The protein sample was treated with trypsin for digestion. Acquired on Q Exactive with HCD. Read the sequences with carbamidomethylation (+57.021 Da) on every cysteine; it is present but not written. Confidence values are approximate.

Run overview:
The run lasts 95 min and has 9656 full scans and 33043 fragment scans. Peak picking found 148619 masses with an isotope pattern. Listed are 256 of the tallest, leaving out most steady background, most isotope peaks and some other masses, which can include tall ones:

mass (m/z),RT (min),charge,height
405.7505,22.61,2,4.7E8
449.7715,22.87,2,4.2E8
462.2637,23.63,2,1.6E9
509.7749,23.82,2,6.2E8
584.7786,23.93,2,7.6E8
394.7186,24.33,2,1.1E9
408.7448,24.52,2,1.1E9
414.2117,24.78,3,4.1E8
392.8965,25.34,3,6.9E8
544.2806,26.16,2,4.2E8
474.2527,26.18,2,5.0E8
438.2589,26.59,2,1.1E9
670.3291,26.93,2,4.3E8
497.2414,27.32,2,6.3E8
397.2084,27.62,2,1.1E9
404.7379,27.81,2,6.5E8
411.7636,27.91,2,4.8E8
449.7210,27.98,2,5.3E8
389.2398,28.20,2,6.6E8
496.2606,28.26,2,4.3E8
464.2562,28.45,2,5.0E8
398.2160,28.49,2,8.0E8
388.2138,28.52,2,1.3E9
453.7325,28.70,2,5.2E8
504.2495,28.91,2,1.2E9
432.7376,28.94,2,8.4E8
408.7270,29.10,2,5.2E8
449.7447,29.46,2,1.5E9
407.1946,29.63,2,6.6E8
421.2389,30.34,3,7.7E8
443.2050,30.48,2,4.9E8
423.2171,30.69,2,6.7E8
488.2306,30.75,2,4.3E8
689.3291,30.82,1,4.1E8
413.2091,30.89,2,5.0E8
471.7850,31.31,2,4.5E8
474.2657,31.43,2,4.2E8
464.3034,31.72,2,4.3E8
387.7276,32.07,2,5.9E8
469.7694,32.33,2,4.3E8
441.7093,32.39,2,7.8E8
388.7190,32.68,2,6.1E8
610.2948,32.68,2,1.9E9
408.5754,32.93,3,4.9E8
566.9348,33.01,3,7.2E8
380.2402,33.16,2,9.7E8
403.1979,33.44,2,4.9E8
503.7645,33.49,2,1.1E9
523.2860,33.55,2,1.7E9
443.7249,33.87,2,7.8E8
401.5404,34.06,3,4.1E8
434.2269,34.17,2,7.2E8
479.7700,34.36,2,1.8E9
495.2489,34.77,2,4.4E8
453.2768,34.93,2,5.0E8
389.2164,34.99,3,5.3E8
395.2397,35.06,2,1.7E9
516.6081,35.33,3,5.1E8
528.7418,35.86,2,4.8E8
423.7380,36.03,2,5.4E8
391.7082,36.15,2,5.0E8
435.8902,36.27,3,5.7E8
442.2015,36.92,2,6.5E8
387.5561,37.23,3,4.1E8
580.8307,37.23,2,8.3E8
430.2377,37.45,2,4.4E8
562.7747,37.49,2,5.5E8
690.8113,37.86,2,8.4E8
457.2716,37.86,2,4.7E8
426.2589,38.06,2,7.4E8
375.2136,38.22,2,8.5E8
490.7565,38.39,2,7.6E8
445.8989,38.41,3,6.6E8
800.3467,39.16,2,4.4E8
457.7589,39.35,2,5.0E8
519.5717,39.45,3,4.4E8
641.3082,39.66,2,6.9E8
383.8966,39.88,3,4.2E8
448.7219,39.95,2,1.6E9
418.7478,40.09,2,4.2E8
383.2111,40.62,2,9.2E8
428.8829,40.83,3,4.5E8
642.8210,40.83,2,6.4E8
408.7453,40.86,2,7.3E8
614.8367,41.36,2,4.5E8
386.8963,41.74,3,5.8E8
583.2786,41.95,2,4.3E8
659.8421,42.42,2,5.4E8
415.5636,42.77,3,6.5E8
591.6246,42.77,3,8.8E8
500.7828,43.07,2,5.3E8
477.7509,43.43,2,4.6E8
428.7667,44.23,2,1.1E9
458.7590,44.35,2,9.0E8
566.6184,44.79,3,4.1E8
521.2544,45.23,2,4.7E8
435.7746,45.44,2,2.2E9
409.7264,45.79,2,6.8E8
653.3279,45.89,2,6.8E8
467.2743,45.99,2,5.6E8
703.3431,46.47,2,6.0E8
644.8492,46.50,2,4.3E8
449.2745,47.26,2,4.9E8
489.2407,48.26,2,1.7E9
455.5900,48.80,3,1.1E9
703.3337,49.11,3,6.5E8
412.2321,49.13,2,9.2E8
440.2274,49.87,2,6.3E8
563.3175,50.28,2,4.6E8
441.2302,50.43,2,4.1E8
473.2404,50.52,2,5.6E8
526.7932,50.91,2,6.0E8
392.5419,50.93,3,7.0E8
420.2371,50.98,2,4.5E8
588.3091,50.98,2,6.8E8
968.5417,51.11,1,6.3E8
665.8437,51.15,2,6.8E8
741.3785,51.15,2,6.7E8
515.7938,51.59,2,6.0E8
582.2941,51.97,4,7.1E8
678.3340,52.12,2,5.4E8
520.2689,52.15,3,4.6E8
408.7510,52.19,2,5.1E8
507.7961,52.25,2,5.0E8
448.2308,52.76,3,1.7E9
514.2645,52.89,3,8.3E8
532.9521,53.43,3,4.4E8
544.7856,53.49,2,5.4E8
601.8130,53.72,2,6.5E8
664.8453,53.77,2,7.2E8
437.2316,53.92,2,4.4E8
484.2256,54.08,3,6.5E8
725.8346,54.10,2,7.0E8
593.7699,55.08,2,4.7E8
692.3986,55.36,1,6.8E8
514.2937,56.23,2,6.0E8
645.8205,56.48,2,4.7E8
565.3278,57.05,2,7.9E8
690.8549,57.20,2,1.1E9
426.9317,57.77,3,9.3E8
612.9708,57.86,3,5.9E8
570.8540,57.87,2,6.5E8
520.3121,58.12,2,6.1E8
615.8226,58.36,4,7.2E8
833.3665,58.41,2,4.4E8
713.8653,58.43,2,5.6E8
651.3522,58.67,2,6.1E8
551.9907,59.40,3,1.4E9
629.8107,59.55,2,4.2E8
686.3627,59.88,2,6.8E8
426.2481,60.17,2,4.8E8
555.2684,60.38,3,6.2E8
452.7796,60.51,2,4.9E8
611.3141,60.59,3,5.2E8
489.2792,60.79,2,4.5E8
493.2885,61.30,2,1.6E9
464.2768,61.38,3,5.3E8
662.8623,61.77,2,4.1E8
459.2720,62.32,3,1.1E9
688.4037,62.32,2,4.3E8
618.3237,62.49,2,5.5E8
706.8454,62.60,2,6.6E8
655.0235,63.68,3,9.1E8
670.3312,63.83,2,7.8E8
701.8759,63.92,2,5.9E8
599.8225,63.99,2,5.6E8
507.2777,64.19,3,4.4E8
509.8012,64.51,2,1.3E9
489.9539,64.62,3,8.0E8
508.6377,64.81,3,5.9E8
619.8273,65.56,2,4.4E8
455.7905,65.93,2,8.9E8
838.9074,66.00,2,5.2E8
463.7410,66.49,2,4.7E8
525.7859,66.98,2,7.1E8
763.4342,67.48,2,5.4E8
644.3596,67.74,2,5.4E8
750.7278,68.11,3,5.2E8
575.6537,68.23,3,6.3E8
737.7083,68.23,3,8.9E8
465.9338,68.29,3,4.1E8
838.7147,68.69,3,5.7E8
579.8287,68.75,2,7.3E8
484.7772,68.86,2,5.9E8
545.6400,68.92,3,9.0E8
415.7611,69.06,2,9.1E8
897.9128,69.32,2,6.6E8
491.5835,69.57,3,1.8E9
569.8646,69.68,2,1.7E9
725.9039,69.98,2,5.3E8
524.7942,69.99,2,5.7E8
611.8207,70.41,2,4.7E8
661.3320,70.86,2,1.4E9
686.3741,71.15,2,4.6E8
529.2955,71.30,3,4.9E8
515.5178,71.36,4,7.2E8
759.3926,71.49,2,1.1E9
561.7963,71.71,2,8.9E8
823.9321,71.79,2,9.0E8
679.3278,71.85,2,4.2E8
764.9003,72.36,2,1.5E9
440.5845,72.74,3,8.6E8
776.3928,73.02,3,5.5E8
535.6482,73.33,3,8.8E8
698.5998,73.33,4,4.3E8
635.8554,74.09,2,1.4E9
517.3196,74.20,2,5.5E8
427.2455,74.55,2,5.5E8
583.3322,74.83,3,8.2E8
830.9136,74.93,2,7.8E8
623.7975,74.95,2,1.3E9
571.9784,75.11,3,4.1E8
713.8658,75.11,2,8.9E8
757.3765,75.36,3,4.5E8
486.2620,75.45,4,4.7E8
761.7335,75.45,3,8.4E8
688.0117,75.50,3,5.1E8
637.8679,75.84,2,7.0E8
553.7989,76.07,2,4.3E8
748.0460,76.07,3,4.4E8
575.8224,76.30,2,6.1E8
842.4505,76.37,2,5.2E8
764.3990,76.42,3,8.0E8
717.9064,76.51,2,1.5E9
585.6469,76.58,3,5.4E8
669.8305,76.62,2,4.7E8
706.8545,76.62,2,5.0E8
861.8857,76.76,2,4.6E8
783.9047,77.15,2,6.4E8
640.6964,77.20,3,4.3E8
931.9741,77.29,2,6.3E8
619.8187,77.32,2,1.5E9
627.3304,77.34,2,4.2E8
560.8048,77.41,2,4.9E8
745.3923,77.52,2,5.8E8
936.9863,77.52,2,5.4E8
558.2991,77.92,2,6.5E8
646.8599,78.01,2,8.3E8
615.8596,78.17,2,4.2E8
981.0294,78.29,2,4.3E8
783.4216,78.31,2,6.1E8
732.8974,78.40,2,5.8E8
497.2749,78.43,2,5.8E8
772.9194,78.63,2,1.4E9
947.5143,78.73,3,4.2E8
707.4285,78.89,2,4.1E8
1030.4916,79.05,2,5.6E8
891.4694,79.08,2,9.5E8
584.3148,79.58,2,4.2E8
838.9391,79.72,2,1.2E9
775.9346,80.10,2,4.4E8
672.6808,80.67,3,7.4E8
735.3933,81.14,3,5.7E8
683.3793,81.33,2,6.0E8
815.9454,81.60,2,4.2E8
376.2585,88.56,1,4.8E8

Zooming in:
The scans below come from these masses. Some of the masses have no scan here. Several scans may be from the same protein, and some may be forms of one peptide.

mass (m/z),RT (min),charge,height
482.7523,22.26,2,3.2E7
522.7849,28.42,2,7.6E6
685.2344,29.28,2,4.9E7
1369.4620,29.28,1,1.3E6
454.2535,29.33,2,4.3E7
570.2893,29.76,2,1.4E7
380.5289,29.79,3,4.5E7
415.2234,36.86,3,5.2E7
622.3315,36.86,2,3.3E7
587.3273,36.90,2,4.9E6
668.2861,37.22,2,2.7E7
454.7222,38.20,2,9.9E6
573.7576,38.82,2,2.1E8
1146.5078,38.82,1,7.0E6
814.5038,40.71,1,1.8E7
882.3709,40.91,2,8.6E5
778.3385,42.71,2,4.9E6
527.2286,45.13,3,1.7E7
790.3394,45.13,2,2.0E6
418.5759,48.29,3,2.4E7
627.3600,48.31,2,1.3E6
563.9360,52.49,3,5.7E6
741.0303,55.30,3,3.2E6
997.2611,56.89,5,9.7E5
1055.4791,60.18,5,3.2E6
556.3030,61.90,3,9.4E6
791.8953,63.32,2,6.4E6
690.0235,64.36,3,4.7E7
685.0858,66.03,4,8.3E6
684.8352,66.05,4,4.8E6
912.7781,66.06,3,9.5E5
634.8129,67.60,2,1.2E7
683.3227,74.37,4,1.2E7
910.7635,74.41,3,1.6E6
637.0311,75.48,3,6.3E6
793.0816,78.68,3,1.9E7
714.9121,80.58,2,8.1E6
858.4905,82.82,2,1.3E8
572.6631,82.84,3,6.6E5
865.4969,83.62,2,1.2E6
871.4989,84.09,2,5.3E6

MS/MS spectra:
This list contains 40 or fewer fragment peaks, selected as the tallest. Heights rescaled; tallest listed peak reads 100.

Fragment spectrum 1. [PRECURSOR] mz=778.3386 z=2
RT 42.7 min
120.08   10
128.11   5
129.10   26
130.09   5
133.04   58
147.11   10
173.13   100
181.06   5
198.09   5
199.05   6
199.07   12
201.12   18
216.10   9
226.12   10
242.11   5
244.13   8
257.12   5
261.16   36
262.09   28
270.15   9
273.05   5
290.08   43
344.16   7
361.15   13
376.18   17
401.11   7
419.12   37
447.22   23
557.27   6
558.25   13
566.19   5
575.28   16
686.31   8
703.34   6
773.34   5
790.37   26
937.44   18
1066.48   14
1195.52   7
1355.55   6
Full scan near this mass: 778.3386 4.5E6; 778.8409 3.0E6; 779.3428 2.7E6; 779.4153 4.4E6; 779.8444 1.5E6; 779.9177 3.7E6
Fragment matches: 147.11 -> y1 | 261.16 -> y2 | 376.18 -> y3 | 447.22 -> y4 | 575.28 -> y5 | 703.34 -> y6 | 790.37 -> y7 | 937.44 -> y8 | 1066.48 -> y9 | 1195.52 -> y10 | 1355.55 -> y11 | 201.12 -> b2 | 361.15 -> b3 | 129.10 -> y1-H2O | 130.09 -> y1-NH3 | 244.13 -> y2-NH3 | 557.27 -> y5-H2O | 558.25 -> y5-NH3 | 686.31 -> y6-NH3 | 773.34 -> y7-NH3 | 173.13 -> a2 | 198.09 -> internal SQ-H2O | 216.10 -> internal SQ | 257.12 -> internal QQ | 262.09 -> internal CE-CO | 290.08 -> internal CE | 344.16 -> internal SQQ | 401.11 -> internal CEE-H2O | 419.12 -> internal CEE | 566.19 -> internal CEEF | 120.08 -> imm F | 133.04 -> imm C(cam)
Interpretation: SICEEFSQQADNK
Match confidence: almost certain, 99%

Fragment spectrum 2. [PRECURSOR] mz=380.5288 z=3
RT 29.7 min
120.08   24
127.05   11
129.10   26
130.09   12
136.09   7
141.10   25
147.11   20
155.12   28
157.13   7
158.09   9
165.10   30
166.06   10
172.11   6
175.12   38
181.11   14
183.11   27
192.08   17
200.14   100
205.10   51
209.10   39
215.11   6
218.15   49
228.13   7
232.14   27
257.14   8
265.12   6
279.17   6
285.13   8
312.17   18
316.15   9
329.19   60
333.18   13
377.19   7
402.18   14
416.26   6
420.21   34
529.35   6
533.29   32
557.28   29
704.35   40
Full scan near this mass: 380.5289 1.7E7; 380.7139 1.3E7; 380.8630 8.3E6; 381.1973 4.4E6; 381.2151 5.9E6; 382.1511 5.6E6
Fragment matches: 175.12 -> y1 | 232.14 -> y2 | 329.19 -> y3 | 165.10 -> y3++ | 557.28 -> y6 | 704.35 -> y7 | 228.13 -> b2 | 158.09 -> y1-NH3 | 215.11 -> y2-NH3 | 312.17 -> y3-NH3 | 200.14 -> a2 | 181.11 -> internal AH-CO | 205.10 -> internal FG | 209.10 -> internal AH | 257.14 -> internal HF-CO | 285.13 -> internal HF | 120.08 -> imm F
Interpretation: NIAHFGGNPGR
Match confidence: almost certain, 99%

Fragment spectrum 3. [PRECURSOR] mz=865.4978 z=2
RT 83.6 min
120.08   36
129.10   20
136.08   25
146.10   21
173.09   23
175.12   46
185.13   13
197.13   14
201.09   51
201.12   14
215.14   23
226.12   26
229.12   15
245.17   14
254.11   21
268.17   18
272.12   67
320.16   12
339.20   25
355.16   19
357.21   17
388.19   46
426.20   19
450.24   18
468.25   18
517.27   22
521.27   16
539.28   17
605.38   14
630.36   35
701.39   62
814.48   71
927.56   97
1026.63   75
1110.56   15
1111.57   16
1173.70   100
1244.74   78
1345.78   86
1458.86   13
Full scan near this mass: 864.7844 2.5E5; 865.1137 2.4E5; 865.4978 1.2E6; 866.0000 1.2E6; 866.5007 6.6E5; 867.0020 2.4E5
Fragment matches: 175.12 -> y1 | 517.27 -> y4 | 630.36 -> y5 | 701.39 -> y6 | 814.48 -> y7 | 927.56 -> y8 | 1026.63 -> y9 | 1173.70 -> y10 | 1244.74 -> y11 | 1345.78 -> y12 | 1458.86 -> y13 | 201.09 -> b2 | 272.12 -> b3 | 254.11 -> b3-H2O | 468.25 -> b5-H2O | 539.28 -> b6-H2O | 173.09 -> a2 | 185.13 -> internal AL | 197.13 -> internal LT-H2O | 215.14 -> internal LT | 320.16 -> internal TAF | 357.21 -> internal AALT | 120.08 -> imm F
Interpretation: EAALTAFVLIALQE(+14.02)AR
Match confidence: highly likely, 85%
Could also be: other - less likely, 15%

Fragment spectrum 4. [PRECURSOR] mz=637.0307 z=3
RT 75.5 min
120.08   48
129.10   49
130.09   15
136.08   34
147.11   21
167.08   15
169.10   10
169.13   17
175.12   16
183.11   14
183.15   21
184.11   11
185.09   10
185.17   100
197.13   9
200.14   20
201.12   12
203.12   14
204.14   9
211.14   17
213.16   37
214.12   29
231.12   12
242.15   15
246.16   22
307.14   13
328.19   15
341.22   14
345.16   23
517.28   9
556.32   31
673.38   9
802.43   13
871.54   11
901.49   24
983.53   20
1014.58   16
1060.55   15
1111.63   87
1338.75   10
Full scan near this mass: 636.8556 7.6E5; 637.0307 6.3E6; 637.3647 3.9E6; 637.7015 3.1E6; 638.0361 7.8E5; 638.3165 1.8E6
Fragment matches: 147.11 -> y1 | 307.14 -> y2 | 517.28 -> y4 | 673.38 -> y5 | 802.43 -> y6 | 901.49 -> y7 | 1014.58 -> y8 | 1111.63 -> y9 | 556.32 -> y9++ | 1338.75 -> y11 | 213.16 -> b2 | 341.22 -> b3 | 129.10 -> y1-H2O | 130.09 -> y1-NH3 | 185.17 -> a2 | 183.15 -> internal LP-CO | 203.12 -> internal MV-CO | 211.14 -> internal LP | 214.12 -> internal VN | 231.12 -> internal MV | 242.15 -> internal LQ | 345.16 -> internal MVN
Interpretation: VLQMVNLPLVERPICK
Match confidence: almost certain, 99%

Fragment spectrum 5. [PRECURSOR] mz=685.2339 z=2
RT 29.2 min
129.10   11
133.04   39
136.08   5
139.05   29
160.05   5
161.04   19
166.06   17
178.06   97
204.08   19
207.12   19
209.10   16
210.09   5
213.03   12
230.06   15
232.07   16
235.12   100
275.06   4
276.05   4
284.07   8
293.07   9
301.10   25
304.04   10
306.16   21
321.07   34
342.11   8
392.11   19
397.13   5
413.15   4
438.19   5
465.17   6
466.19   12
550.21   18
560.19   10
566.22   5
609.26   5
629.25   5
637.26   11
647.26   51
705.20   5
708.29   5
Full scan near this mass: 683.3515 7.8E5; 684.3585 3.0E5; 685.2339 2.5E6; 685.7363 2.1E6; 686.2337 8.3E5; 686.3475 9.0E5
Fragment matches: 342.11 -> y2 | 413.15 -> y3 | 550.21 -> y4 | 647.26 -> y5 | 321.07 -> b2 | 392.11 -> b3 | 705.20 -> b6-H2O | 133.04 -> a1 | 293.07 -> a2 | 306.16 -> internal PHA | 465.17 -> internal DDPH | 466.19 -> internal PHAC | 136.08 -> imm Y
Interpretation: CCATDDPHACY
Match confidence: almost certain, 99%

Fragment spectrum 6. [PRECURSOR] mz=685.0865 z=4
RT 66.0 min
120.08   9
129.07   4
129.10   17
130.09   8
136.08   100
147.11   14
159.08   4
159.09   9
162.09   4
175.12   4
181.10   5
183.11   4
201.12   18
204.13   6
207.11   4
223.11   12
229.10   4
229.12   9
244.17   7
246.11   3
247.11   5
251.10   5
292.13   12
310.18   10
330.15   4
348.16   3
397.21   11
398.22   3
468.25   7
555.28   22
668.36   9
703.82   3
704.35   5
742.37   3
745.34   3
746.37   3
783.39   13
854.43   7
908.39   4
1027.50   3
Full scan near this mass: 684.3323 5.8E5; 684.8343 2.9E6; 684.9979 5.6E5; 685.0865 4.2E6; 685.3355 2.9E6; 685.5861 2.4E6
Fragment matches: 147.11 -> y1 | 310.18 -> y2 | 397.21 -> y3 | 468.25 -> y4 | 555.28 -> y5 | 668.36 -> y6 | 783.39 -> y7 | 854.43 -> y8 | 129.07 -> b2 | 292.13 -> b3 | 703.82 -> b12++ | 129.10 -> y1-H2O | 130.09 -> y1-NH3 | 159.08 -> internal SA | 183.11 -> internal IS-H2O | 201.12 -> internal IS | 223.11 -> internal SY-CO | 229.12 -> internal DL | 246.11 -> internal SAS | 251.10 -> internal SY | 136.08 -> imm Y
Interpretation: GAYQNDEIKHSYIISYADLSASYK via the M+1 peak
Match confidence: highly likely, 90%

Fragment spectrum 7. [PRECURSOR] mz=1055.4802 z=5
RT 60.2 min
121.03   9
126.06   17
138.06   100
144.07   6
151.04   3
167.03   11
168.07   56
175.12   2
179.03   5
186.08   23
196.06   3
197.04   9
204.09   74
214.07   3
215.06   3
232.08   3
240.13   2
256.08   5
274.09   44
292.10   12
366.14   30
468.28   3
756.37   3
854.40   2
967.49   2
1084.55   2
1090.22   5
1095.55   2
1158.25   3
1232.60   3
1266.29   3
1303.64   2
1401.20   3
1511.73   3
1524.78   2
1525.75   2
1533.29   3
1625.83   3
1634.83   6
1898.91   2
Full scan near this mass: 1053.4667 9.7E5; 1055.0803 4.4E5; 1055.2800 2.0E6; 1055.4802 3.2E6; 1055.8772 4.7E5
Fragment matches: 175.12 -> y1 | 854.40 -> y7 | 967.49 -> y8 | 1095.55 -> y9 | 1232.60 -> y10 | 1303.64 -> y11 | 1511.73 -> y13 | 756.37 -> y13++ | 468.28 -> b4 | 240.13 -> b2-H2O | 138.06 -> oxonium HexNAc fragment | 144.07 -> oxonium HexNAc fragment | 168.07 -> oxonium HexNAc-2H2O | 186.08 -> oxonium HexNAc-H2O | 204.09 -> oxonium HexNAc | 274.09 -> oxonium NeuAc-H2O | 292.10 -> oxonium NeuAc | 366.14 -> oxonium HexHexNAc | 1090.22 -> Y1+++ | 1533.29 -> Y0++ | 1634.83 -> Y1++
Interpretation: EKPIPNKTVFVSVDAHAHQLSFTTNER plus an N-glycan near 2206 Da; its composition is open, taking the precursor as the M+2 isotope peak
Match confidence: highly likely, 90%

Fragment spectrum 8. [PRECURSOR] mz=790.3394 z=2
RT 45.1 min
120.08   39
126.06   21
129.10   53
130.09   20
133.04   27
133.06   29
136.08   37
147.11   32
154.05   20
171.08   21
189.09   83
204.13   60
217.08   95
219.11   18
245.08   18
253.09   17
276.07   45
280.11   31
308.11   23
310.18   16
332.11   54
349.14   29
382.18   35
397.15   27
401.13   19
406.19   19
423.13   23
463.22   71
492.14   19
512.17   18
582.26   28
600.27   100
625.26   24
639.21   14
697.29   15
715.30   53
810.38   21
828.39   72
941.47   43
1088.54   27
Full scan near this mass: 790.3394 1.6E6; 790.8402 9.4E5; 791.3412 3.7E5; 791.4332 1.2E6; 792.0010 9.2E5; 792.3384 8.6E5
Fragment matches: 147.11 -> y1 | 204.13 -> y2 | 406.19 -> y4 | 463.22 -> y5 | 600.27 -> y6 | 715.30 -> y7 | 828.39 -> y8 | 941.47 -> y9 | 1088.54 -> y10 | 217.08 -> b2 | 332.11 -> b3 | 492.14 -> b4 | 639.21 -> b5 | 129.10 -> y1-H2O | 130.09 -> y1-NH3 | 582.26 -> y6-H2O | 697.29 -> y7-H2O | 810.38 -> y8-H2O | 189.09 -> a2 | 245.08 -> internal ED | 253.09 -> internal DH | 276.07 -> internal DC | 280.11 -> internal CF-CO | 308.11 -> internal CF | 397.15 -> internal DHGS | 423.13 -> internal DCF | 120.08 -> imm F | 133.04 -> imm C(cam)
Interpretation: SEDCFILDHGSDGK
Match confidence: almost certain, 99%

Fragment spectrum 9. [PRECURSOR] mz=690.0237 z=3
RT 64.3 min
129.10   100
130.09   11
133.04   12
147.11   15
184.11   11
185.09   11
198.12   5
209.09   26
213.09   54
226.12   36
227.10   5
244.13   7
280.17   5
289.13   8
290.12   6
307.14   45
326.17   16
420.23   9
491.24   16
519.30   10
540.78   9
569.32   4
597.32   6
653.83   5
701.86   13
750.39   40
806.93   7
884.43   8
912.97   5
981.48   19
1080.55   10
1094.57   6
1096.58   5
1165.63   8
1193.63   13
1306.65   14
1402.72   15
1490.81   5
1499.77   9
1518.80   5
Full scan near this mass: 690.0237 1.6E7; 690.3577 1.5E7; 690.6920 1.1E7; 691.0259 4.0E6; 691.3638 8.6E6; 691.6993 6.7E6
Fragment matches: 147.11 -> y1 | 307.14 -> y2 | 420.23 -> y3 | 519.30 -> y4 | 1402.72 -> y12 | 701.86 -> y12++ | 1499.77 -> y13 | 750.39 -> y13++ | 806.93 -> y14++ | 912.97 -> y16++ | 244.13 -> b2 | 129.10 -> y1-H2O | 130.09 -> y1-NH3 | 289.13 -> y2-H2O | 290.12 -> y2-NH3 | 226.12 -> b2-H2O | 227.10 -> b2-NH3 | 326.17 -> internal PDL | 569.32 -> internal PPFAR | 133.04 -> imm C(cam)
Interpretation: DKPDLPPFARPEADVLCK
Match confidence: highly likely, 90%

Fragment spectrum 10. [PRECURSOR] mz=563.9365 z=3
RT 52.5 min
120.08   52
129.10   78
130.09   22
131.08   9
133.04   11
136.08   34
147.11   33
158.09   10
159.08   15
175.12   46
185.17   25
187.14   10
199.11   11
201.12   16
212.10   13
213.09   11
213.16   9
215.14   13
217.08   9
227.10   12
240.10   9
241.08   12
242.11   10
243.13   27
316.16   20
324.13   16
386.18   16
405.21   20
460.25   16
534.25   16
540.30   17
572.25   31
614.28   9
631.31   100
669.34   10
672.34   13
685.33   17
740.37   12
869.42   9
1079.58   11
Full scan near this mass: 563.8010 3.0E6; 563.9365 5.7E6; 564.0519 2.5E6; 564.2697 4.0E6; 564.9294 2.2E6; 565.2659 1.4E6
Fragment matches: 175.12 -> y1 | 405.21 -> y3 | 534.25 -> y4 | 631.31 -> y5 | 316.16 -> y5++ | 386.18 -> b3 | 572.25 -> b5 | 685.33 -> b6 | 158.09 -> y1-NH3 | 614.28 -> y5-NH3 | 187.14 -> internal TL-CO | 199.11 -> internal PE-CO | 215.14 -> internal TL | 227.10 -> internal PE | 324.13 -> internal HAD | 120.08 -> imm F | 133.04 -> imm C(cam)
Interpretation: TFHADICTLPETER
Match confidence: almost certain, 99%

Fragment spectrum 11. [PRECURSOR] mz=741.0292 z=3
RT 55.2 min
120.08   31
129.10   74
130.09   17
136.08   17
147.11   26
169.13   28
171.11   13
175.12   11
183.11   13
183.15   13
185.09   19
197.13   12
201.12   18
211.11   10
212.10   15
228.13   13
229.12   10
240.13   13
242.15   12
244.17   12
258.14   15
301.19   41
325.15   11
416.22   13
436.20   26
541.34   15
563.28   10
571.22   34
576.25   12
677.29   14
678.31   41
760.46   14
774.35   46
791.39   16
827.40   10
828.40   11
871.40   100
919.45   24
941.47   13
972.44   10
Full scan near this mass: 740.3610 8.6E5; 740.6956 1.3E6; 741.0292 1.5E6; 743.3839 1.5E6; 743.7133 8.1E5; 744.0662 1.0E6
Fragment matches: 147.11 -> y1 | 244.17 -> y2 | 301.19 -> y3 | 576.25 -> y5 | 677.29 -> y6 | 774.35 -> y7 | 871.40 -> y8 | 436.20 -> y8++ | 972.44 -> y9 | 258.14 -> b2 | 416.22 -> b4 | 563.28 -> b5 | 678.31 -> b6 | 791.39 -> b7 | 919.45 -> b8 | 129.10 -> y1-H2O | 130.09 -> y1-NH3 | 240.13 -> b2-H2O | 201.12 -> internal DL-CO | 228.13 -> internal QV | 229.12 -> internal DL | 242.15 -> internal LQ | 571.22 -> internal PPTCD | 120.08 -> imm F
Interpretation: KESAFDLQVQTTPPTCDGPK via the M+2 peak
Match confidence: almost certain, 99%

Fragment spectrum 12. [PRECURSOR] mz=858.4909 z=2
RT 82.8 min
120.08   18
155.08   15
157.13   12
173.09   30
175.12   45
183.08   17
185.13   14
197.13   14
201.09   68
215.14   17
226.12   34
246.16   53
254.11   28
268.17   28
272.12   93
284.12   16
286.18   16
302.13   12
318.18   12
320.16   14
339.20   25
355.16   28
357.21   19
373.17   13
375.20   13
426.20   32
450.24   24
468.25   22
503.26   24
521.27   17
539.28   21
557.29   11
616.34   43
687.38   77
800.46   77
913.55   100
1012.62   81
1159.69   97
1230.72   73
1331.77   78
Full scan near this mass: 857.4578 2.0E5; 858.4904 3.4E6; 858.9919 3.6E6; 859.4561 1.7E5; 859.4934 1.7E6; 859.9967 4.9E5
Compared with scan 3, the neutral mass is about 14.01 Da lighter. The peaks in common include that scan's b2, b3 and y1. Moved by the same mass: that scan's y4 to 503.26, y5 to 616.34, y6 to 687.38, y7 to 800.46, y8 to 913.55.
Fragment matches: 175.12 -> y1 | 246.16 -> y2 | 375.20 -> y3 | 503.26 -> y4 | 616.34 -> y5 | 687.38 -> y6 | 800.46 -> y7 | 913.55 -> y8 | 1012.62 -> y9 | 1159.69 -> y10 | 1230.72 -> y11 | 1331.77 -> y12 | 201.09 -> b2 | 272.12 -> b3 | 557.29 -> b6 | 183.08 -> b2-H2O | 254.11 -> b3-H2O | 468.25 -> b5-H2O | 539.28 -> b6-H2O | 173.09 -> a2 | 157.13 -> internal AL-CO | 185.13 -> internal AL | 197.13 -> internal LT-H2O | 215.14 -> internal LT | 268.17 -> internal ALT-H2O | 286.18 -> internal ALT | 318.18 -> internal AFV | 320.16 -> internal TAF | 357.21 -> internal AALT | 120.08 -> imm F
Interpretation: EAALTAFVLIALQEAR
Match confidence: almost certain, 99%

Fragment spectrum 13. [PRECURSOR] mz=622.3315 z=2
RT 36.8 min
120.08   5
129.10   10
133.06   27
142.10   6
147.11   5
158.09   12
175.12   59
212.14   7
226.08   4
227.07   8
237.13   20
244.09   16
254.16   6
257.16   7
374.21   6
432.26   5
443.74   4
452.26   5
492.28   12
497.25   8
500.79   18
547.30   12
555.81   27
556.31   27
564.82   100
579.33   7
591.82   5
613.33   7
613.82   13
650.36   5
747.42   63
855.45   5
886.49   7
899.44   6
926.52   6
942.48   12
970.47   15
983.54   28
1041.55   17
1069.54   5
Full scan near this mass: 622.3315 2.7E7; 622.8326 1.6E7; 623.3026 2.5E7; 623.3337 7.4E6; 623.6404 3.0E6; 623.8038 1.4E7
Fragment matches: 175.12 -> y1 | 432.26 -> y4 | 579.33 -> y5 | 650.36 -> y6 | 747.42 -> y7 | 374.21 -> y7++ | 452.26 -> y8++ | 500.79 -> y9++ | 564.82 -> y10++ | 244.09 -> b2 | 497.25 -> b4 | 899.44 -> b8 | 970.47 -> b9 | 1069.54 -> b10 | 158.09 -> y1-NH3 | 257.16 -> y2-NH3 | 886.49 -> y8-NH3 | 443.74 -> y8-NH3++ | 983.54 -> y9-NH3 | 492.28 -> y9-NH3++ | 555.81 -> y10-H2O++ | 556.31 -> y10-NH3++ | 226.08 -> b2-H2O | 227.07 -> b2-NH3 | 942.48 -> a9 | 1041.55 -> a10 | 613.33 -> precursor-H2O++ | 613.82 -> precursor-NH3++ | 254.16 -> internal PR | 120.08 -> imm F
Interpretation: DQPRPAFSAVR
Match confidence: almost certain, 99%

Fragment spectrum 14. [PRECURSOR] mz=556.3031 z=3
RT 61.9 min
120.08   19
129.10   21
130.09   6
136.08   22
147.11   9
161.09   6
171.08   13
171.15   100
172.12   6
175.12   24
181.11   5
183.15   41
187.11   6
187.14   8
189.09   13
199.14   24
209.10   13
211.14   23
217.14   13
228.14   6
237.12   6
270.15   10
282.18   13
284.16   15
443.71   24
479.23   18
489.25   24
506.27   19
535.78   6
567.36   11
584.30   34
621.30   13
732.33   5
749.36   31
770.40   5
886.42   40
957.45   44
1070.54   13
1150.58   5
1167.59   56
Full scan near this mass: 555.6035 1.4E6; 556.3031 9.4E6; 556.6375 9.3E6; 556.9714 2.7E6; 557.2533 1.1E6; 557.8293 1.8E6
Fragment matches: 175.12 -> y1 | 506.27 -> y3 | 621.30 -> y4 | 749.36 -> y5 | 886.42 -> y6 | 443.71 -> y6++ | 957.45 -> y7 | 479.23 -> y7++ | 1070.54 -> y8 | 535.78 -> y8++ | 1167.59 -> y9 | 584.30 -> y9++ | 199.14 -> b2 | 489.25 -> y3-NH3 | 732.33 -> y5-NH3 | 171.15 -> a2 | 161.09 -> internal ST-CO | 171.08 -> internal ST-H2O | 181.11 -> internal AH-CO | 183.15 -> internal LP-CO | 187.11 -> internal VS | 189.09 -> internal ST | 209.10 -> internal AH | 211.14 -> internal LP | 282.18 -> internal PIA
Interpretation: VVSTLPIAHQDW(+31.99)LR
Match confidence: highly likely, 90%

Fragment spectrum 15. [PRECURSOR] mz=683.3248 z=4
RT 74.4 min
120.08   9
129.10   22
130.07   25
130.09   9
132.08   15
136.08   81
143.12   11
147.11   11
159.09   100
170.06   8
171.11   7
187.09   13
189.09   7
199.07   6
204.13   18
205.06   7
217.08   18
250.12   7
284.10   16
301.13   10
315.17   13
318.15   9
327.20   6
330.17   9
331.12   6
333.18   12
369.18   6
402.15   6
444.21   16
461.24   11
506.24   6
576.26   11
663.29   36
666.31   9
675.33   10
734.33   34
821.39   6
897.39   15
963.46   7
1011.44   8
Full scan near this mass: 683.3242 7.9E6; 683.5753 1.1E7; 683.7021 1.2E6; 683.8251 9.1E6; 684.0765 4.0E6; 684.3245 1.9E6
Fragment matches: 147.11 -> y1 | 204.13 -> y2 | 333.18 -> y3 | 461.24 -> y4 | 576.26 -> y5 | 663.29 -> y6 | 734.33 -> y7 | 897.39 -> y8 | 1011.44 -> y9 | 963.46 -> b7 | 675.33 -> b11++ | 666.31 -> b16+++ | 129.10 -> y1-H2O | 130.09 -> y1-NH3 | 315.17 -> y3-H2O | 444.21 -> y4-NH3 | 369.18 -> b3-H2O | 506.24 -> b4-H2O | 143.12 -> internal IG-CO | 171.11 -> internal IG | 189.09 -> internal SE-CO | 199.07 -> internal SE-H2O | 217.08 -> internal SE | 301.13 -> internal HY | 330.17 -> internal ISE | 331.12 -> internal SDQ | 136.08 -> imm Y | 159.09 -> imm W
Interpretation: EEKHYYIGISEIAWNYASDQEGK
Match confidence: almost certain, 99%

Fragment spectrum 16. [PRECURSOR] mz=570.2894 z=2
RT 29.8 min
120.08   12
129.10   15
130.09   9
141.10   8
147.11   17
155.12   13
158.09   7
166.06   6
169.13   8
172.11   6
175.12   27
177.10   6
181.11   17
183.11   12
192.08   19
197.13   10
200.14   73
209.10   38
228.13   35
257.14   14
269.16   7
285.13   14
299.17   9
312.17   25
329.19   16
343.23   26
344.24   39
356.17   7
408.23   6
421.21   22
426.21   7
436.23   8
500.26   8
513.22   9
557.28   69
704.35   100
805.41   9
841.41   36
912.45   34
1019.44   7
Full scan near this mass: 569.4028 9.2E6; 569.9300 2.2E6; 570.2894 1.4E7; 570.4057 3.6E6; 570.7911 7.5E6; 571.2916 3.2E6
The same neutral mass as scan 2, at another charge and at about the same time. Recurring here: that scan's b2, y1, y3, y6 and y7.
Fragment matches: 175.12 -> y1 | 329.19 -> y3 | 500.26 -> y5 | 557.28 -> y6 | 704.35 -> y7 | 841.41 -> y8 | 421.21 -> y8++ | 912.45 -> y9 | 228.13 -> b2 | 299.17 -> b3 | 436.23 -> b4 | 158.09 -> y1-NH3 | 312.17 -> y3-NH3 | 426.21 -> y4-NH3 | 200.14 -> a2 | 408.23 -> a4 | 181.11 -> internal AH-CO | 209.10 -> internal AH | 257.14 -> internal HF-CO | 285.13 -> internal HF | 356.17 -> internal AHF | 120.08 -> imm F
Interpretation: NIAHFGGNPGR
Match confidence: almost certain, 99%

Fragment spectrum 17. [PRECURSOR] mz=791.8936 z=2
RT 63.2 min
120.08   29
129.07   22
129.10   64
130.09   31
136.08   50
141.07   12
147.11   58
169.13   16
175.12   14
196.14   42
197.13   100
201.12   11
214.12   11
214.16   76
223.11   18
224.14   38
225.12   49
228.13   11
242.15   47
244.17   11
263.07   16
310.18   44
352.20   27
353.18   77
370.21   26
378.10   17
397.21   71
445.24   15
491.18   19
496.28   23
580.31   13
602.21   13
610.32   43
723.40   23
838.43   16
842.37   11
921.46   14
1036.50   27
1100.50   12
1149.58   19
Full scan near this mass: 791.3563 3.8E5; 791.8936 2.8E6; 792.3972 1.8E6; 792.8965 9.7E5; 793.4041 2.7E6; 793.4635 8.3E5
Fragment matches: 147.11 -> y1 | 310.18 -> y2 | 397.21 -> y3 | 496.28 -> y4 | 610.32 -> y5 | 723.40 -> y6 | 838.43 -> y7 | 1100.50 -> y9 | 242.15 -> b2 | 370.21 -> b3 | 129.10 -> y1-H2O | 130.09 -> y1-NH3 | 921.46 -> y8-CH4SO | 1036.50 -> y9-CH4SO | 1149.58 -> y10-CH4SO | 224.14 -> b2-H2O | 225.12 -> b2-NH3 | 352.20 -> b3-H2O | 353.18 -> b3-NH3 | 580.31 -> b5-H2O | 842.37 -> b7-H2O | 214.16 -> a2 | 228.13 -> internal IN | 263.07 -> internal DM(+15.99) | 378.10 -> internal DM(+15.99)D | 491.18 -> internal LDM(+15.99)D | 136.08 -> imm Y
Interpretation: QLQLDM(+15.99)DINVSYK
Match confidence: almost certain, 99%

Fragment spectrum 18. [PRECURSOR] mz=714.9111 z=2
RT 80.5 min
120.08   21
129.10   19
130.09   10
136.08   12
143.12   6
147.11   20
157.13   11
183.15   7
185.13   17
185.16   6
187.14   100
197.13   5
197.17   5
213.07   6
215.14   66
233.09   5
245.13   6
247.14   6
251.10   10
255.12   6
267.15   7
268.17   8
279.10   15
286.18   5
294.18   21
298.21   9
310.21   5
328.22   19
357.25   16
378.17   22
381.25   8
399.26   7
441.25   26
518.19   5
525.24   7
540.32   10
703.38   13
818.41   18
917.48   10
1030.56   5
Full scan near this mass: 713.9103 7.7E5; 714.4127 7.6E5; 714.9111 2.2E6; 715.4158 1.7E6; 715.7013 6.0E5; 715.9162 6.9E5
Fragment matches: 147.11 -> y1 | 294.18 -> y2 | 441.25 -> y3 | 540.32 -> y4 | 703.38 -> y5 | 818.41 -> y6 | 917.48 -> y7 | 1030.56 -> y8 | 215.14 -> b2 | 328.22 -> b3 | 399.26 -> b4 | 129.10 -> y1-H2O | 130.09 -> y1-NH3 | 197.13 -> b2-H2O | 310.21 -> b3-H2O | 381.25 -> b4-H2O | 187.14 -> a2 | 157.13 -> internal LA-CO | 185.13 -> internal LA | 247.14 -> internal VF | 251.10 -> internal N(+0.98)Y-CO | 279.10 -> internal N(+0.98)Y | 298.21 -> internal LLA | 378.17 -> internal VN(+0.98)Y | 525.24 -> internal N(+0.98)YVF | 120.08 -> imm F | 136.08 -> imm Y
Interpretation: TLLALVN(+0.98)YVFFK
Match confidence: almost certain, 99%

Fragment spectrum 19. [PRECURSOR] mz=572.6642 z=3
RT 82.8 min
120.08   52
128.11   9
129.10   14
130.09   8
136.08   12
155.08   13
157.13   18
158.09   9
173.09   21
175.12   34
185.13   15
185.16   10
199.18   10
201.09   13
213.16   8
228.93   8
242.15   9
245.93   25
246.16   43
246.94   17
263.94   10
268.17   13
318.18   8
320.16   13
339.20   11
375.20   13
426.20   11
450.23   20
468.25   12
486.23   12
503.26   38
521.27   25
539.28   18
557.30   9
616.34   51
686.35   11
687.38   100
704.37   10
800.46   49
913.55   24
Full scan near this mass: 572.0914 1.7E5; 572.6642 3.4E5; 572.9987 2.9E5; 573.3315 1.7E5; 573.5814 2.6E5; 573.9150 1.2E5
Same neutral mass as scan 12, in a different charge state and at about the same time. Shared peaks include that scan's y1, y2, y3, y4, y5, y6, y7 and y8.
Fragment matches: 175.12 -> y1 | 246.16 -> y2 | 375.20 -> y3 | 503.26 -> y4 | 616.34 -> y5 | 687.38 -> y6 | 800.46 -> y7 | 913.55 -> y8 | 201.09 -> b2 | 557.30 -> b6 | 704.37 -> b7 | 158.09 -> y1-NH3 | 486.23 -> y4-NH3 | 468.25 -> b5-H2O | 539.28 -> b6-H2O | 686.35 -> b7-H2O | 173.09 -> a2 | 157.13 -> internal AL-CO | 185.13 -> internal AL | 185.16 -> internal VL-CO | 213.16 -> internal VL | 242.15 -> internal LQ | 318.18 -> internal AFV | 320.16 -> internal TAF | 120.08 -> imm F
Interpretation: EAALTAFVLIALQEAR
Match confidence: almost certain, 99%

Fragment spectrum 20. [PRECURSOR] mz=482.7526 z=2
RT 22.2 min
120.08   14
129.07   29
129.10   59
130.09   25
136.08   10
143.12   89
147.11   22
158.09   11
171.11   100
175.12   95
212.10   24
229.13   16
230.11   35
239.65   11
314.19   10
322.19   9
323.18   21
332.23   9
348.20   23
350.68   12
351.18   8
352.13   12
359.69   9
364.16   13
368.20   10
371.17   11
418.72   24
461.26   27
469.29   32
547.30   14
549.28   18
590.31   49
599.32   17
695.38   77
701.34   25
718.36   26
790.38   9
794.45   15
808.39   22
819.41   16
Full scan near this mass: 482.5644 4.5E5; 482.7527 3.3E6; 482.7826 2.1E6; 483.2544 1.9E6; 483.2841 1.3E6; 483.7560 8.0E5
Fragment matches: 175.12 -> y1 | 368.20 -> y5++ | 418.72 -> y6++ | 129.07 -> b2 | 230.11 -> b3 | 790.38 -> b7 | 158.09 -> y1-NH3 | 314.19 -> y2-NH3 | 461.26 -> y3-NH3 | 590.31 -> y4-NH3 | 718.36 -> y5-NH3 | 359.69 -> y5-NH3++ | 819.41 -> y6-NH3 | 212.10 -> b3-H2O | 120.08 -> imm F
Interpretation: GATQEFRR
Match confidence: more likely than not, 65%
Could also be: other - less likely, 35%

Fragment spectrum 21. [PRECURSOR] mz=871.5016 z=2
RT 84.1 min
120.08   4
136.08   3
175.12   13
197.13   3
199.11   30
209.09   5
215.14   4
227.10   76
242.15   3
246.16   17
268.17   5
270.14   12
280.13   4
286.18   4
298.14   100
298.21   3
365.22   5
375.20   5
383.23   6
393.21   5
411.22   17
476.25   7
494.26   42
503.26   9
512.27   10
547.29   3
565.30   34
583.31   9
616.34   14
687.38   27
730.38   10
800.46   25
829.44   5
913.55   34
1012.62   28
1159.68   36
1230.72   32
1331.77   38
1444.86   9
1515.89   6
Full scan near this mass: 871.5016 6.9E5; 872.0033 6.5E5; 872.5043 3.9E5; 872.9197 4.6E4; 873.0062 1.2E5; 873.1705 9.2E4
Relative to scan 19, this peptide measures about 26.02 Da heavier. Recurring here: scan 19's y1, y2, y3, y4, y5, y6, y7 and y8. Shifted by that mass: that scan's b2 to 227.10, b6 to 583.31, b7 to 730.38.
Fragment matches: 175.12 -> y1 | 246.16 -> y2 | 375.20 -> y3 | 503.26 -> y4 | 616.34 -> y5 | 687.38 -> y6 | 800.46 -> y7 | 913.55 -> y8 | 1012.62 -> y9 | 1159.68 -> y10 | 1230.72 -> y11 | 1331.77 -> y12 | 1444.86 -> y13 | 1515.89 -> y14 | 227.10 -> b2 | 298.14 -> b3 | 411.22 -> b4 | 512.27 -> b5 | 583.31 -> b6 | 730.38 -> b7 | 829.44 -> b8 | 209.09 -> b2-H2O | 280.13 -> b3-H2O | 393.21 -> b4-H2O | 494.26 -> b5-H2O | 565.30 -> b6-H2O | 199.11 -> a2 | 270.14 -> a3 | 383.23 -> a4 | 197.13 -> internal LT-H2O | 215.14 -> internal LT | 242.15 -> internal LQ | 268.17 -> internal ALT-H2O | 286.18 -> internal ALT | 120.08 -> imm F
Interpretation: (+26.02)-EAALTAFVLIALQEAR
Match confidence: highly likely, 85%
Could also be: other - less likely, 15%

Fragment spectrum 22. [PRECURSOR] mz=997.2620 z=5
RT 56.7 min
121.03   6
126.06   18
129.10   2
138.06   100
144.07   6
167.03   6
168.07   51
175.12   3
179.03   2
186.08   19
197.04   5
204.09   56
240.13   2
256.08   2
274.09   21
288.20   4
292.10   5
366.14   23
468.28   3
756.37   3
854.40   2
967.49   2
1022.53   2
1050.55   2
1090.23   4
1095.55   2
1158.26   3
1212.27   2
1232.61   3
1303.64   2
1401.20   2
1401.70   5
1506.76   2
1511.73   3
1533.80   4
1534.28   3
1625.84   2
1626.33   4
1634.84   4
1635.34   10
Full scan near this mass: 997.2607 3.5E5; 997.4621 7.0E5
Fragment matches: 175.12 -> y1 | 854.40 -> y7 | 967.49 -> y8 | 1095.55 -> y9 | 1232.61 -> y10 | 1303.64 -> y11 | 1511.73 -> y13 | 756.37 -> y13++ | 468.28 -> b4 | 240.13 -> b2-H2O | 138.06 -> oxonium HexNAc fragment | 144.07 -> oxonium HexNAc fragment | 168.07 -> oxonium HexNAc-2H2O | 186.08 -> oxonium HexNAc-H2O | 204.09 -> oxonium HexNAc | 366.14 -> oxonium HexHexNAc | 1022.53 -> Y0+++ | 1090.23 -> Y1+++ | 1634.84 -> Y1++ | 1635.34 -> Y1++ iso1
Interpretation: EKPIPNKTVFVSVDAHAHQLSFTTNER with an N-glycan of about 1915 Da, composition not settled, taking the precursor as the M+2 isotope peak
Match confidence: highly likely, 90%

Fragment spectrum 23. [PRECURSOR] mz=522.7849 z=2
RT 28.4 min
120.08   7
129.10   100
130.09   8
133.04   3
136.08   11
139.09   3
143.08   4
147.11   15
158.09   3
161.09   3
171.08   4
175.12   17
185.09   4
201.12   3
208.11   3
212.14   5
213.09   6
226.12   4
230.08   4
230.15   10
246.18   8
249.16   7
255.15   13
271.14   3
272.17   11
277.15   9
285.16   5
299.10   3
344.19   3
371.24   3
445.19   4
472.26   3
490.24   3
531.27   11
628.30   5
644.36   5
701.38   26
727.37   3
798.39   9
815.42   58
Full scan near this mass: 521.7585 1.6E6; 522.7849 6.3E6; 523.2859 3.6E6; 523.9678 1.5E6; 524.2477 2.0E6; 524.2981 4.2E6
Fragment matches: 175.12 -> y1 | 272.17 -> y2 | 371.24 -> y3 | 531.27 -> y4 | 644.36 -> y5 | 701.38 -> y6 | 815.42 -> y7 | 472.26 -> y8++ | 230.15 -> b2 | 344.19 -> b3 | 158.09 -> y1-NH3 | 255.15 -> y2-NH3 | 798.39 -> y7-NH3 | 212.14 -> b2-H2O | 285.16 -> internal NGL | 445.19 -> internal NGLC | 133.04 -> imm C(cam)
Interpretation: TKNGLCVPR
Match confidence: almost certain, 99%

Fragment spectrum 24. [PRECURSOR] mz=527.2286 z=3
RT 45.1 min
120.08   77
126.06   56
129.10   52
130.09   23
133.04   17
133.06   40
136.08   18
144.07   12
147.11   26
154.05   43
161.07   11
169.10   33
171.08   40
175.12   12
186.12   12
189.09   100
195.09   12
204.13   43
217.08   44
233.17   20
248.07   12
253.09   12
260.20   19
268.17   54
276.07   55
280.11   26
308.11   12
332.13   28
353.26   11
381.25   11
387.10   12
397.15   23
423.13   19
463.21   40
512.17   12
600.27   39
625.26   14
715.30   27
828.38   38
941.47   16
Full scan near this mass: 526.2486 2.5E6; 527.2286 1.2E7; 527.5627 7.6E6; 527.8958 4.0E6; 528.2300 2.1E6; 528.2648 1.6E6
Same neutral mass as scan 8, in a different charge state and at about the same time. Recurring here: scan 8's b2, y1, y2, y5, y6, y7, y8 and y9.
Fragment matches: 147.11 -> y1 | 204.13 -> y2 | 463.21 -> y5 | 600.27 -> y6 | 715.30 -> y7 | 828.38 -> y8 | 941.47 -> y9 | 217.08 -> b2 | 129.10 -> y1-H2O | 130.09 -> y1-NH3 | 186.12 -> y2-H2O | 195.09 -> y4-NH3++ | 189.09 -> a2 | 248.07 -> internal DC-CO | 253.09 -> internal DH | 276.07 -> internal DC | 280.11 -> internal CF-CO | 308.11 -> internal CF | 397.15 -> internal DHGS | 423.13 -> internal DCF | 120.08 -> imm F | 133.04 -> imm C(cam)
Interpretation: SEDCFILDHGSDGK
Match confidence: almost certain, 99%

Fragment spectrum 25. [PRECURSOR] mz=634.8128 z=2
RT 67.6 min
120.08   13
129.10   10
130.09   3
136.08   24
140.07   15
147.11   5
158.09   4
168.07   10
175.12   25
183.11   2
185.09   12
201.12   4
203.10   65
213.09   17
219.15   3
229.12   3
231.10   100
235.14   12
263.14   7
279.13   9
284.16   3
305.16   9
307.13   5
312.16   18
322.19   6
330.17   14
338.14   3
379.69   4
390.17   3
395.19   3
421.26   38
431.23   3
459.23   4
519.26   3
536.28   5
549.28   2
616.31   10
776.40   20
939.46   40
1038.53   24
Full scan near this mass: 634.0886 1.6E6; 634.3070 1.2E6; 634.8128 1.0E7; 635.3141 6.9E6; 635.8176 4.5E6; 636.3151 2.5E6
Fragment matches: 175.12 -> y1 | 322.19 -> y2 | 421.26 -> y3 | 536.28 -> y4 | 776.40 -> y6 | 939.46 -> y7 | 1038.53 -> y8 | 231.10 -> b2 | 330.17 -> b3 | 158.09 -> y1-NH3 | 305.16 -> y2-NH3 | 519.26 -> y4-NH3 | 616.31 -> y5-NH3 | 379.69 -> y6-H2O++ | 213.09 -> b2-H2O | 312.16 -> b3-H2O | 203.10 -> a2 | 201.12 -> internal EV-CO | 229.12 -> internal EV | 235.14 -> internal VY-CO | 263.14 -> internal VY | 279.13 -> internal YE(+14.02)-CO | 307.13 -> internal YE(+14.02) | 459.23 -> internal PDVF | 120.08 -> imm F | 136.08 -> imm Y
Interpretation: TEVYE(+14.02)PDVFR
Match confidence: highly likely, 90%

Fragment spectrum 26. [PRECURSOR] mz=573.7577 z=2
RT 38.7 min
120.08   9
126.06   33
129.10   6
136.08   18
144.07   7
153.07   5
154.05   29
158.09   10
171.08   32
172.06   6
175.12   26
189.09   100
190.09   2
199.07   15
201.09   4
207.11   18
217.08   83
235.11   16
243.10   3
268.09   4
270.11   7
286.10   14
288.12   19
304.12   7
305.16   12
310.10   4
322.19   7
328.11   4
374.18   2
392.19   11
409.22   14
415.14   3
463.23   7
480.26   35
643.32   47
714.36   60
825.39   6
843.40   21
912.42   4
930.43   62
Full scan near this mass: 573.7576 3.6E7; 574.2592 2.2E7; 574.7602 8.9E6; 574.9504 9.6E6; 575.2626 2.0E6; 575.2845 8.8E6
Fragment matches: 175.12 -> y1 | 322.19 -> y2 | 409.22 -> y3 | 480.26 -> y4 | 643.32 -> y5 | 714.36 -> y6 | 843.40 -> y7 | 930.43 -> y8 | 217.08 -> b2 | 304.12 -> b3 | 158.09 -> y1-NH3 | 305.16 -> y2-NH3 | 392.19 -> y3-NH3 | 463.23 -> y4-NH3 | 825.39 -> y7-H2O | 912.42 -> y8-H2O | 199.07 -> b2-H2O | 286.10 -> b3-H2O | 415.14 -> b4-H2O | 189.09 -> a2 | 201.09 -> internal EA | 207.11 -> internal AY-CO | 235.11 -> internal AY | 270.11 -> internal SEA-H2O | 288.12 -> internal SEA | 120.08 -> imm F | 136.08 -> imm Y
Interpretation: SESEAYASFR
Match confidence: almost certain, 99%

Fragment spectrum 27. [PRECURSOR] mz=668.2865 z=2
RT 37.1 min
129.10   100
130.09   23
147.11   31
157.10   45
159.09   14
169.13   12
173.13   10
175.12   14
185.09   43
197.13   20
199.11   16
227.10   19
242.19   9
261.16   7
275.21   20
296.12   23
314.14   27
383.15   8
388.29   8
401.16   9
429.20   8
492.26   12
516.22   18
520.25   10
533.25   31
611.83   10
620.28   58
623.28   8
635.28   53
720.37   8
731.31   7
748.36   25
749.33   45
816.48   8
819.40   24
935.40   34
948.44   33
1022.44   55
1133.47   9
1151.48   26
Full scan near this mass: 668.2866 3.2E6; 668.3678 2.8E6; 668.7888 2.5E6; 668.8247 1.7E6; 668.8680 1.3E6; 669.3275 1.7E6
Fragment matches: 175.12 -> y1 | 533.25 -> y4 | 620.28 -> y5 | 749.33 -> y6 | 935.40 -> y7 | 1022.44 -> y8 | 1151.48 -> y9 | 185.09 -> b2 | 314.14 -> b3 | 401.16 -> b4 | 516.22 -> y4-NH3 | 731.31 -> y6-H2O | 1133.47 -> y9-H2O | 296.12 -> b3-H2O | 383.15 -> b4-H2O | 157.10 -> a2 | 199.11 -> internal PE-CO | 227.10 -> internal PE | 159.09 -> imm W
Interpretation: SPESWESPCTR
Match confidence: almost certain, 99%

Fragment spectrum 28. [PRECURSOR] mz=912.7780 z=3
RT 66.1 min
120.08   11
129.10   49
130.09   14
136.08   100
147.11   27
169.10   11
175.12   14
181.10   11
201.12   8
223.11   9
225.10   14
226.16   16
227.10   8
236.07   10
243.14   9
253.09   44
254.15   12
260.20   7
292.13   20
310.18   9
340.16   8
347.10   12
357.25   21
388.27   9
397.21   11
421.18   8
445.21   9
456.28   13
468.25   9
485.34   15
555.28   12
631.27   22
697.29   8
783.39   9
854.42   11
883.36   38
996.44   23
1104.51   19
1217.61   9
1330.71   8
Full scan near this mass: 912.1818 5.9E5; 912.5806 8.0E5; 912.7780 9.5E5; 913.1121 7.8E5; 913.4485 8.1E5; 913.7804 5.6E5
Fragment matches: 147.11 -> y1 | 310.18 -> y2 | 397.21 -> y3 | 468.25 -> y4 | 555.28 -> y5 | 783.39 -> y7 | 854.42 -> y8 | 1104.51 -> y10 | 1217.61 -> y11 | 1330.71 -> y12 | 292.13 -> b3 | 129.10 -> y1-H2O | 130.09 -> y1-NH3 | 136.08 -> imm Y
Interpretation: GAYQNDEIKHSYIISYADLSASYK
Match confidence: highly likely, 90%

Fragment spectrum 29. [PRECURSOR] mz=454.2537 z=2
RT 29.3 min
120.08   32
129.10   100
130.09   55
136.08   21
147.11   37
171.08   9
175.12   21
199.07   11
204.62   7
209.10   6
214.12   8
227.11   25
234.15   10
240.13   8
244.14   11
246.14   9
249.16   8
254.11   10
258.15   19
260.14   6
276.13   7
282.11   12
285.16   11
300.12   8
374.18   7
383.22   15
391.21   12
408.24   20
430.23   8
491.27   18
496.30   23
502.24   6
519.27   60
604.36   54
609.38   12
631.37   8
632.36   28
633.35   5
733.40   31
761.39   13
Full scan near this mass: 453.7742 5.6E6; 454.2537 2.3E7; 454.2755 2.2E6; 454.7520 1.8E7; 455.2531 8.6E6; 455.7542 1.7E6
Fragment matches: 147.11 -> y1 | 244.14 -> b2 | 391.21 -> b3 | 519.27 -> b4 | 260.14 -> b4++ | 632.36 -> b5 | 761.39 -> b6 | 129.10 -> y1-H2O | 130.09 -> y1-NH3 | 258.15 -> y2-H2O | 227.11 -> b2-NH3 | 374.18 -> b3-NH3 | 502.24 -> b4-NH3 | 491.27 -> a4 | 604.36 -> a5 | 733.40 -> a6 | 120.08 -> imm F
Interpretation: SRFQLEK
Match confidence: almost certain, 99%

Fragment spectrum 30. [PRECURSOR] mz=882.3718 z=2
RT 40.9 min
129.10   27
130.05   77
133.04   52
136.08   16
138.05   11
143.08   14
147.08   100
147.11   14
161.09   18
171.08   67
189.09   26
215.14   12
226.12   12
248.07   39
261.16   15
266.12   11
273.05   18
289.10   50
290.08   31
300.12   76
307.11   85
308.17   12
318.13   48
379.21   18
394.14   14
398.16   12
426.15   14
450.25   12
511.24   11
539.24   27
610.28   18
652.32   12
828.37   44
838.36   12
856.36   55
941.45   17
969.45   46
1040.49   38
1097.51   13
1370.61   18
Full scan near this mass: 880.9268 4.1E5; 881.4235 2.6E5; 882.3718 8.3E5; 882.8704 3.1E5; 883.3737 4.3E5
Fragment matches: 147.08 -> y1 | 307.11 -> y2 | 394.14 -> y3 | 189.09 -> b2 | 318.13 -> b3 | 856.36 -> b8 | 969.45 -> b9 | 1040.49 -> b10 | 1097.51 -> b11 | 1370.61 -> b14 | 130.05 -> y1-NH3 | 289.10 -> y2-H2O | 290.08 -> y2-NH3 | 171.08 -> b2-H2O | 300.12 -> b3-H2O | 838.36 -> b8-H2O | 161.09 -> a2 | 828.37 -> a8 | 941.45 -> a9 | 248.07 -> internal SC | 266.12 -> internal AGH | 308.17 -> internal GHL | 379.21 -> internal AGHL | 426.15 -> internal CAGH | 133.04 -> imm C(cam)
Interpretation: STELCAGHLAGGTDSCQ
Match confidence: almost certain, 99%

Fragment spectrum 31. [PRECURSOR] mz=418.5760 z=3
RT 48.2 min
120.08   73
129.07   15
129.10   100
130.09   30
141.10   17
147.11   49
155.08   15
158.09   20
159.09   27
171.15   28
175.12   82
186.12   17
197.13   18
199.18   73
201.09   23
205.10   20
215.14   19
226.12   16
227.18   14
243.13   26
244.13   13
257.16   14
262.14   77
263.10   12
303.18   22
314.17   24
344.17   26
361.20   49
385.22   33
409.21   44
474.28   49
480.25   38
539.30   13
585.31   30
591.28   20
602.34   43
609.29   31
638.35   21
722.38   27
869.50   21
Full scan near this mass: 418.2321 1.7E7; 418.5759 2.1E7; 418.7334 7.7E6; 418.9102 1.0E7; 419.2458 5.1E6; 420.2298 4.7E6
Fragment matches: 175.12 -> y1 | 361.20 -> y2 | 474.28 -> y3 | 602.34 -> y4 | 869.50 -> y7 | 129.07 -> b2 | 257.16 -> b3 | 385.22 -> b4 | 539.30 -> b6 | 158.09 -> y1-NH3 | 344.17 -> y2-NH3 | 585.31 -> y4-NH3 | 120.08 -> b3-H2O++ | 159.09 -> imm W
Interpretation: AGKQPGLQIWR
Match confidence: almost certain, 99%

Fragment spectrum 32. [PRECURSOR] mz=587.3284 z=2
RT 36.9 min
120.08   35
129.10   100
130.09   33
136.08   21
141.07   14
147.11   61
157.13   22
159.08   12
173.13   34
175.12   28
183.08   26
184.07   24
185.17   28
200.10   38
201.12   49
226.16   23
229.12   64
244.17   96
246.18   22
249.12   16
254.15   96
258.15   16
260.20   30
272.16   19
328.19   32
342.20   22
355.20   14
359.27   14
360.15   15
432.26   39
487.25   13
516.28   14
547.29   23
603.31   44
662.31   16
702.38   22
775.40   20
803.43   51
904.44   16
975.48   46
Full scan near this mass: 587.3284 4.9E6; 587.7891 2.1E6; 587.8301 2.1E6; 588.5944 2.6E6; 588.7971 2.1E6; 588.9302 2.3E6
Fragment matches: 147.11 -> y1 | 244.17 -> y2 | 516.28 -> y5 | 603.31 -> y6 | 702.38 -> y7 | 803.43 -> y8 | 159.08 -> b2 | 272.16 -> b3 | 129.10 -> y1-H2O | 130.09 -> y1-NH3 | 226.16 -> y2-H2O | 355.20 -> y3-NH3 | 141.07 -> b2-H2O | 254.15 -> b3-H2O | 360.15 -> internal SSGQ
Interpretation: GTLVTVSSGQPK
Match confidence: almost certain, 99%

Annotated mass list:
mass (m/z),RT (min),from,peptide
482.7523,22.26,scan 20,GATQEFRR (uncertain)
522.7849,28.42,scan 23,TKNGLCVPR
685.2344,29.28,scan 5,CCATDDPHACY
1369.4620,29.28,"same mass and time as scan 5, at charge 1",CCATDDPHACY
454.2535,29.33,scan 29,SRFQLEK
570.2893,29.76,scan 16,NIAHFGGNPGR
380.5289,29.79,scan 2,NIAHFGGNPGR
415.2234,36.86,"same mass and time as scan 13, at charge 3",DQPRPAFSAVR
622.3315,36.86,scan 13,DQPRPAFSAVR
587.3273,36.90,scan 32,GTLVTVSSGQPK
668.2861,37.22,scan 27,SPESWESPCTR
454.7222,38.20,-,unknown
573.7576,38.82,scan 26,SESEAYASFR
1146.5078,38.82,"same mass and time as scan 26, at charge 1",SESEAYASFR
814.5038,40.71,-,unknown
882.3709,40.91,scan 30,STELCAGHLAGGTDSCQ
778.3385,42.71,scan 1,SICEEFSQQADNK
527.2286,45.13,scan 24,SEDCFILDHGSDGK
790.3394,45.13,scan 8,SEDCFILDHGSDGK
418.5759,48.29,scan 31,AGKQPGLQIWR
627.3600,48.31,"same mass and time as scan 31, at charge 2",AGKQPGLQIWR
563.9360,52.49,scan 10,TFHADICTLPETER
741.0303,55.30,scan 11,KESAFDLQVQTTPPTCDGPK via the M+2 peak
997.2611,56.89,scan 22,"EKPIPNKTVFVSVDAHAHQLSFTTNER, glycosylated (about 1915 Da of glycan, composition uncertain), taking the precursor as the M+2 isotope peak"
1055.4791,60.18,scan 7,"EKPIPNKTVFVSVDAHAHQLSFTTNER with an N-glycan of about 2206 Da, composition not settled, taking the precursor as the M+2 isotope peak"
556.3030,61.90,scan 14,VVSTLPIAHQDW(+31.99)LR
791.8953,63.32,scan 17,QLQLDM(+15.99)DINVSYK
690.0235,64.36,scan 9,DKPDLPPFARPEADVLCK
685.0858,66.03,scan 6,GAYQNDEIKHSYIISYADLSASYK via the M+1 peak
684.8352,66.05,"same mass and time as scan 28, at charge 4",GAYQNDEIKHSYIISYADLSASYK
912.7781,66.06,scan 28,GAYQNDEIKHSYIISYADLSASYK
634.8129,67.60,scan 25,TEVYE(+14.02)PDVFR
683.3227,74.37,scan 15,EEKHYYIGISEIAWNYASDQEGK
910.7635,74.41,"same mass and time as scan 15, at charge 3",EEKHYYIGISEIAWNYASDQEGK
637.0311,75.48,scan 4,VLQMVNLPLVERPICK
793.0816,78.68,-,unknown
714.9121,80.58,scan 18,TLLALVN(+0.98)YVFFK
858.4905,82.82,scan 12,EAALTAFVLIALQEAR
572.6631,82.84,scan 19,EAALTAFVLIALQEAR
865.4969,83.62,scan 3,EAALTAFVLIALQE(+14.02)AR
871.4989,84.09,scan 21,(+26.02)-EAALTAFVLIALQEAR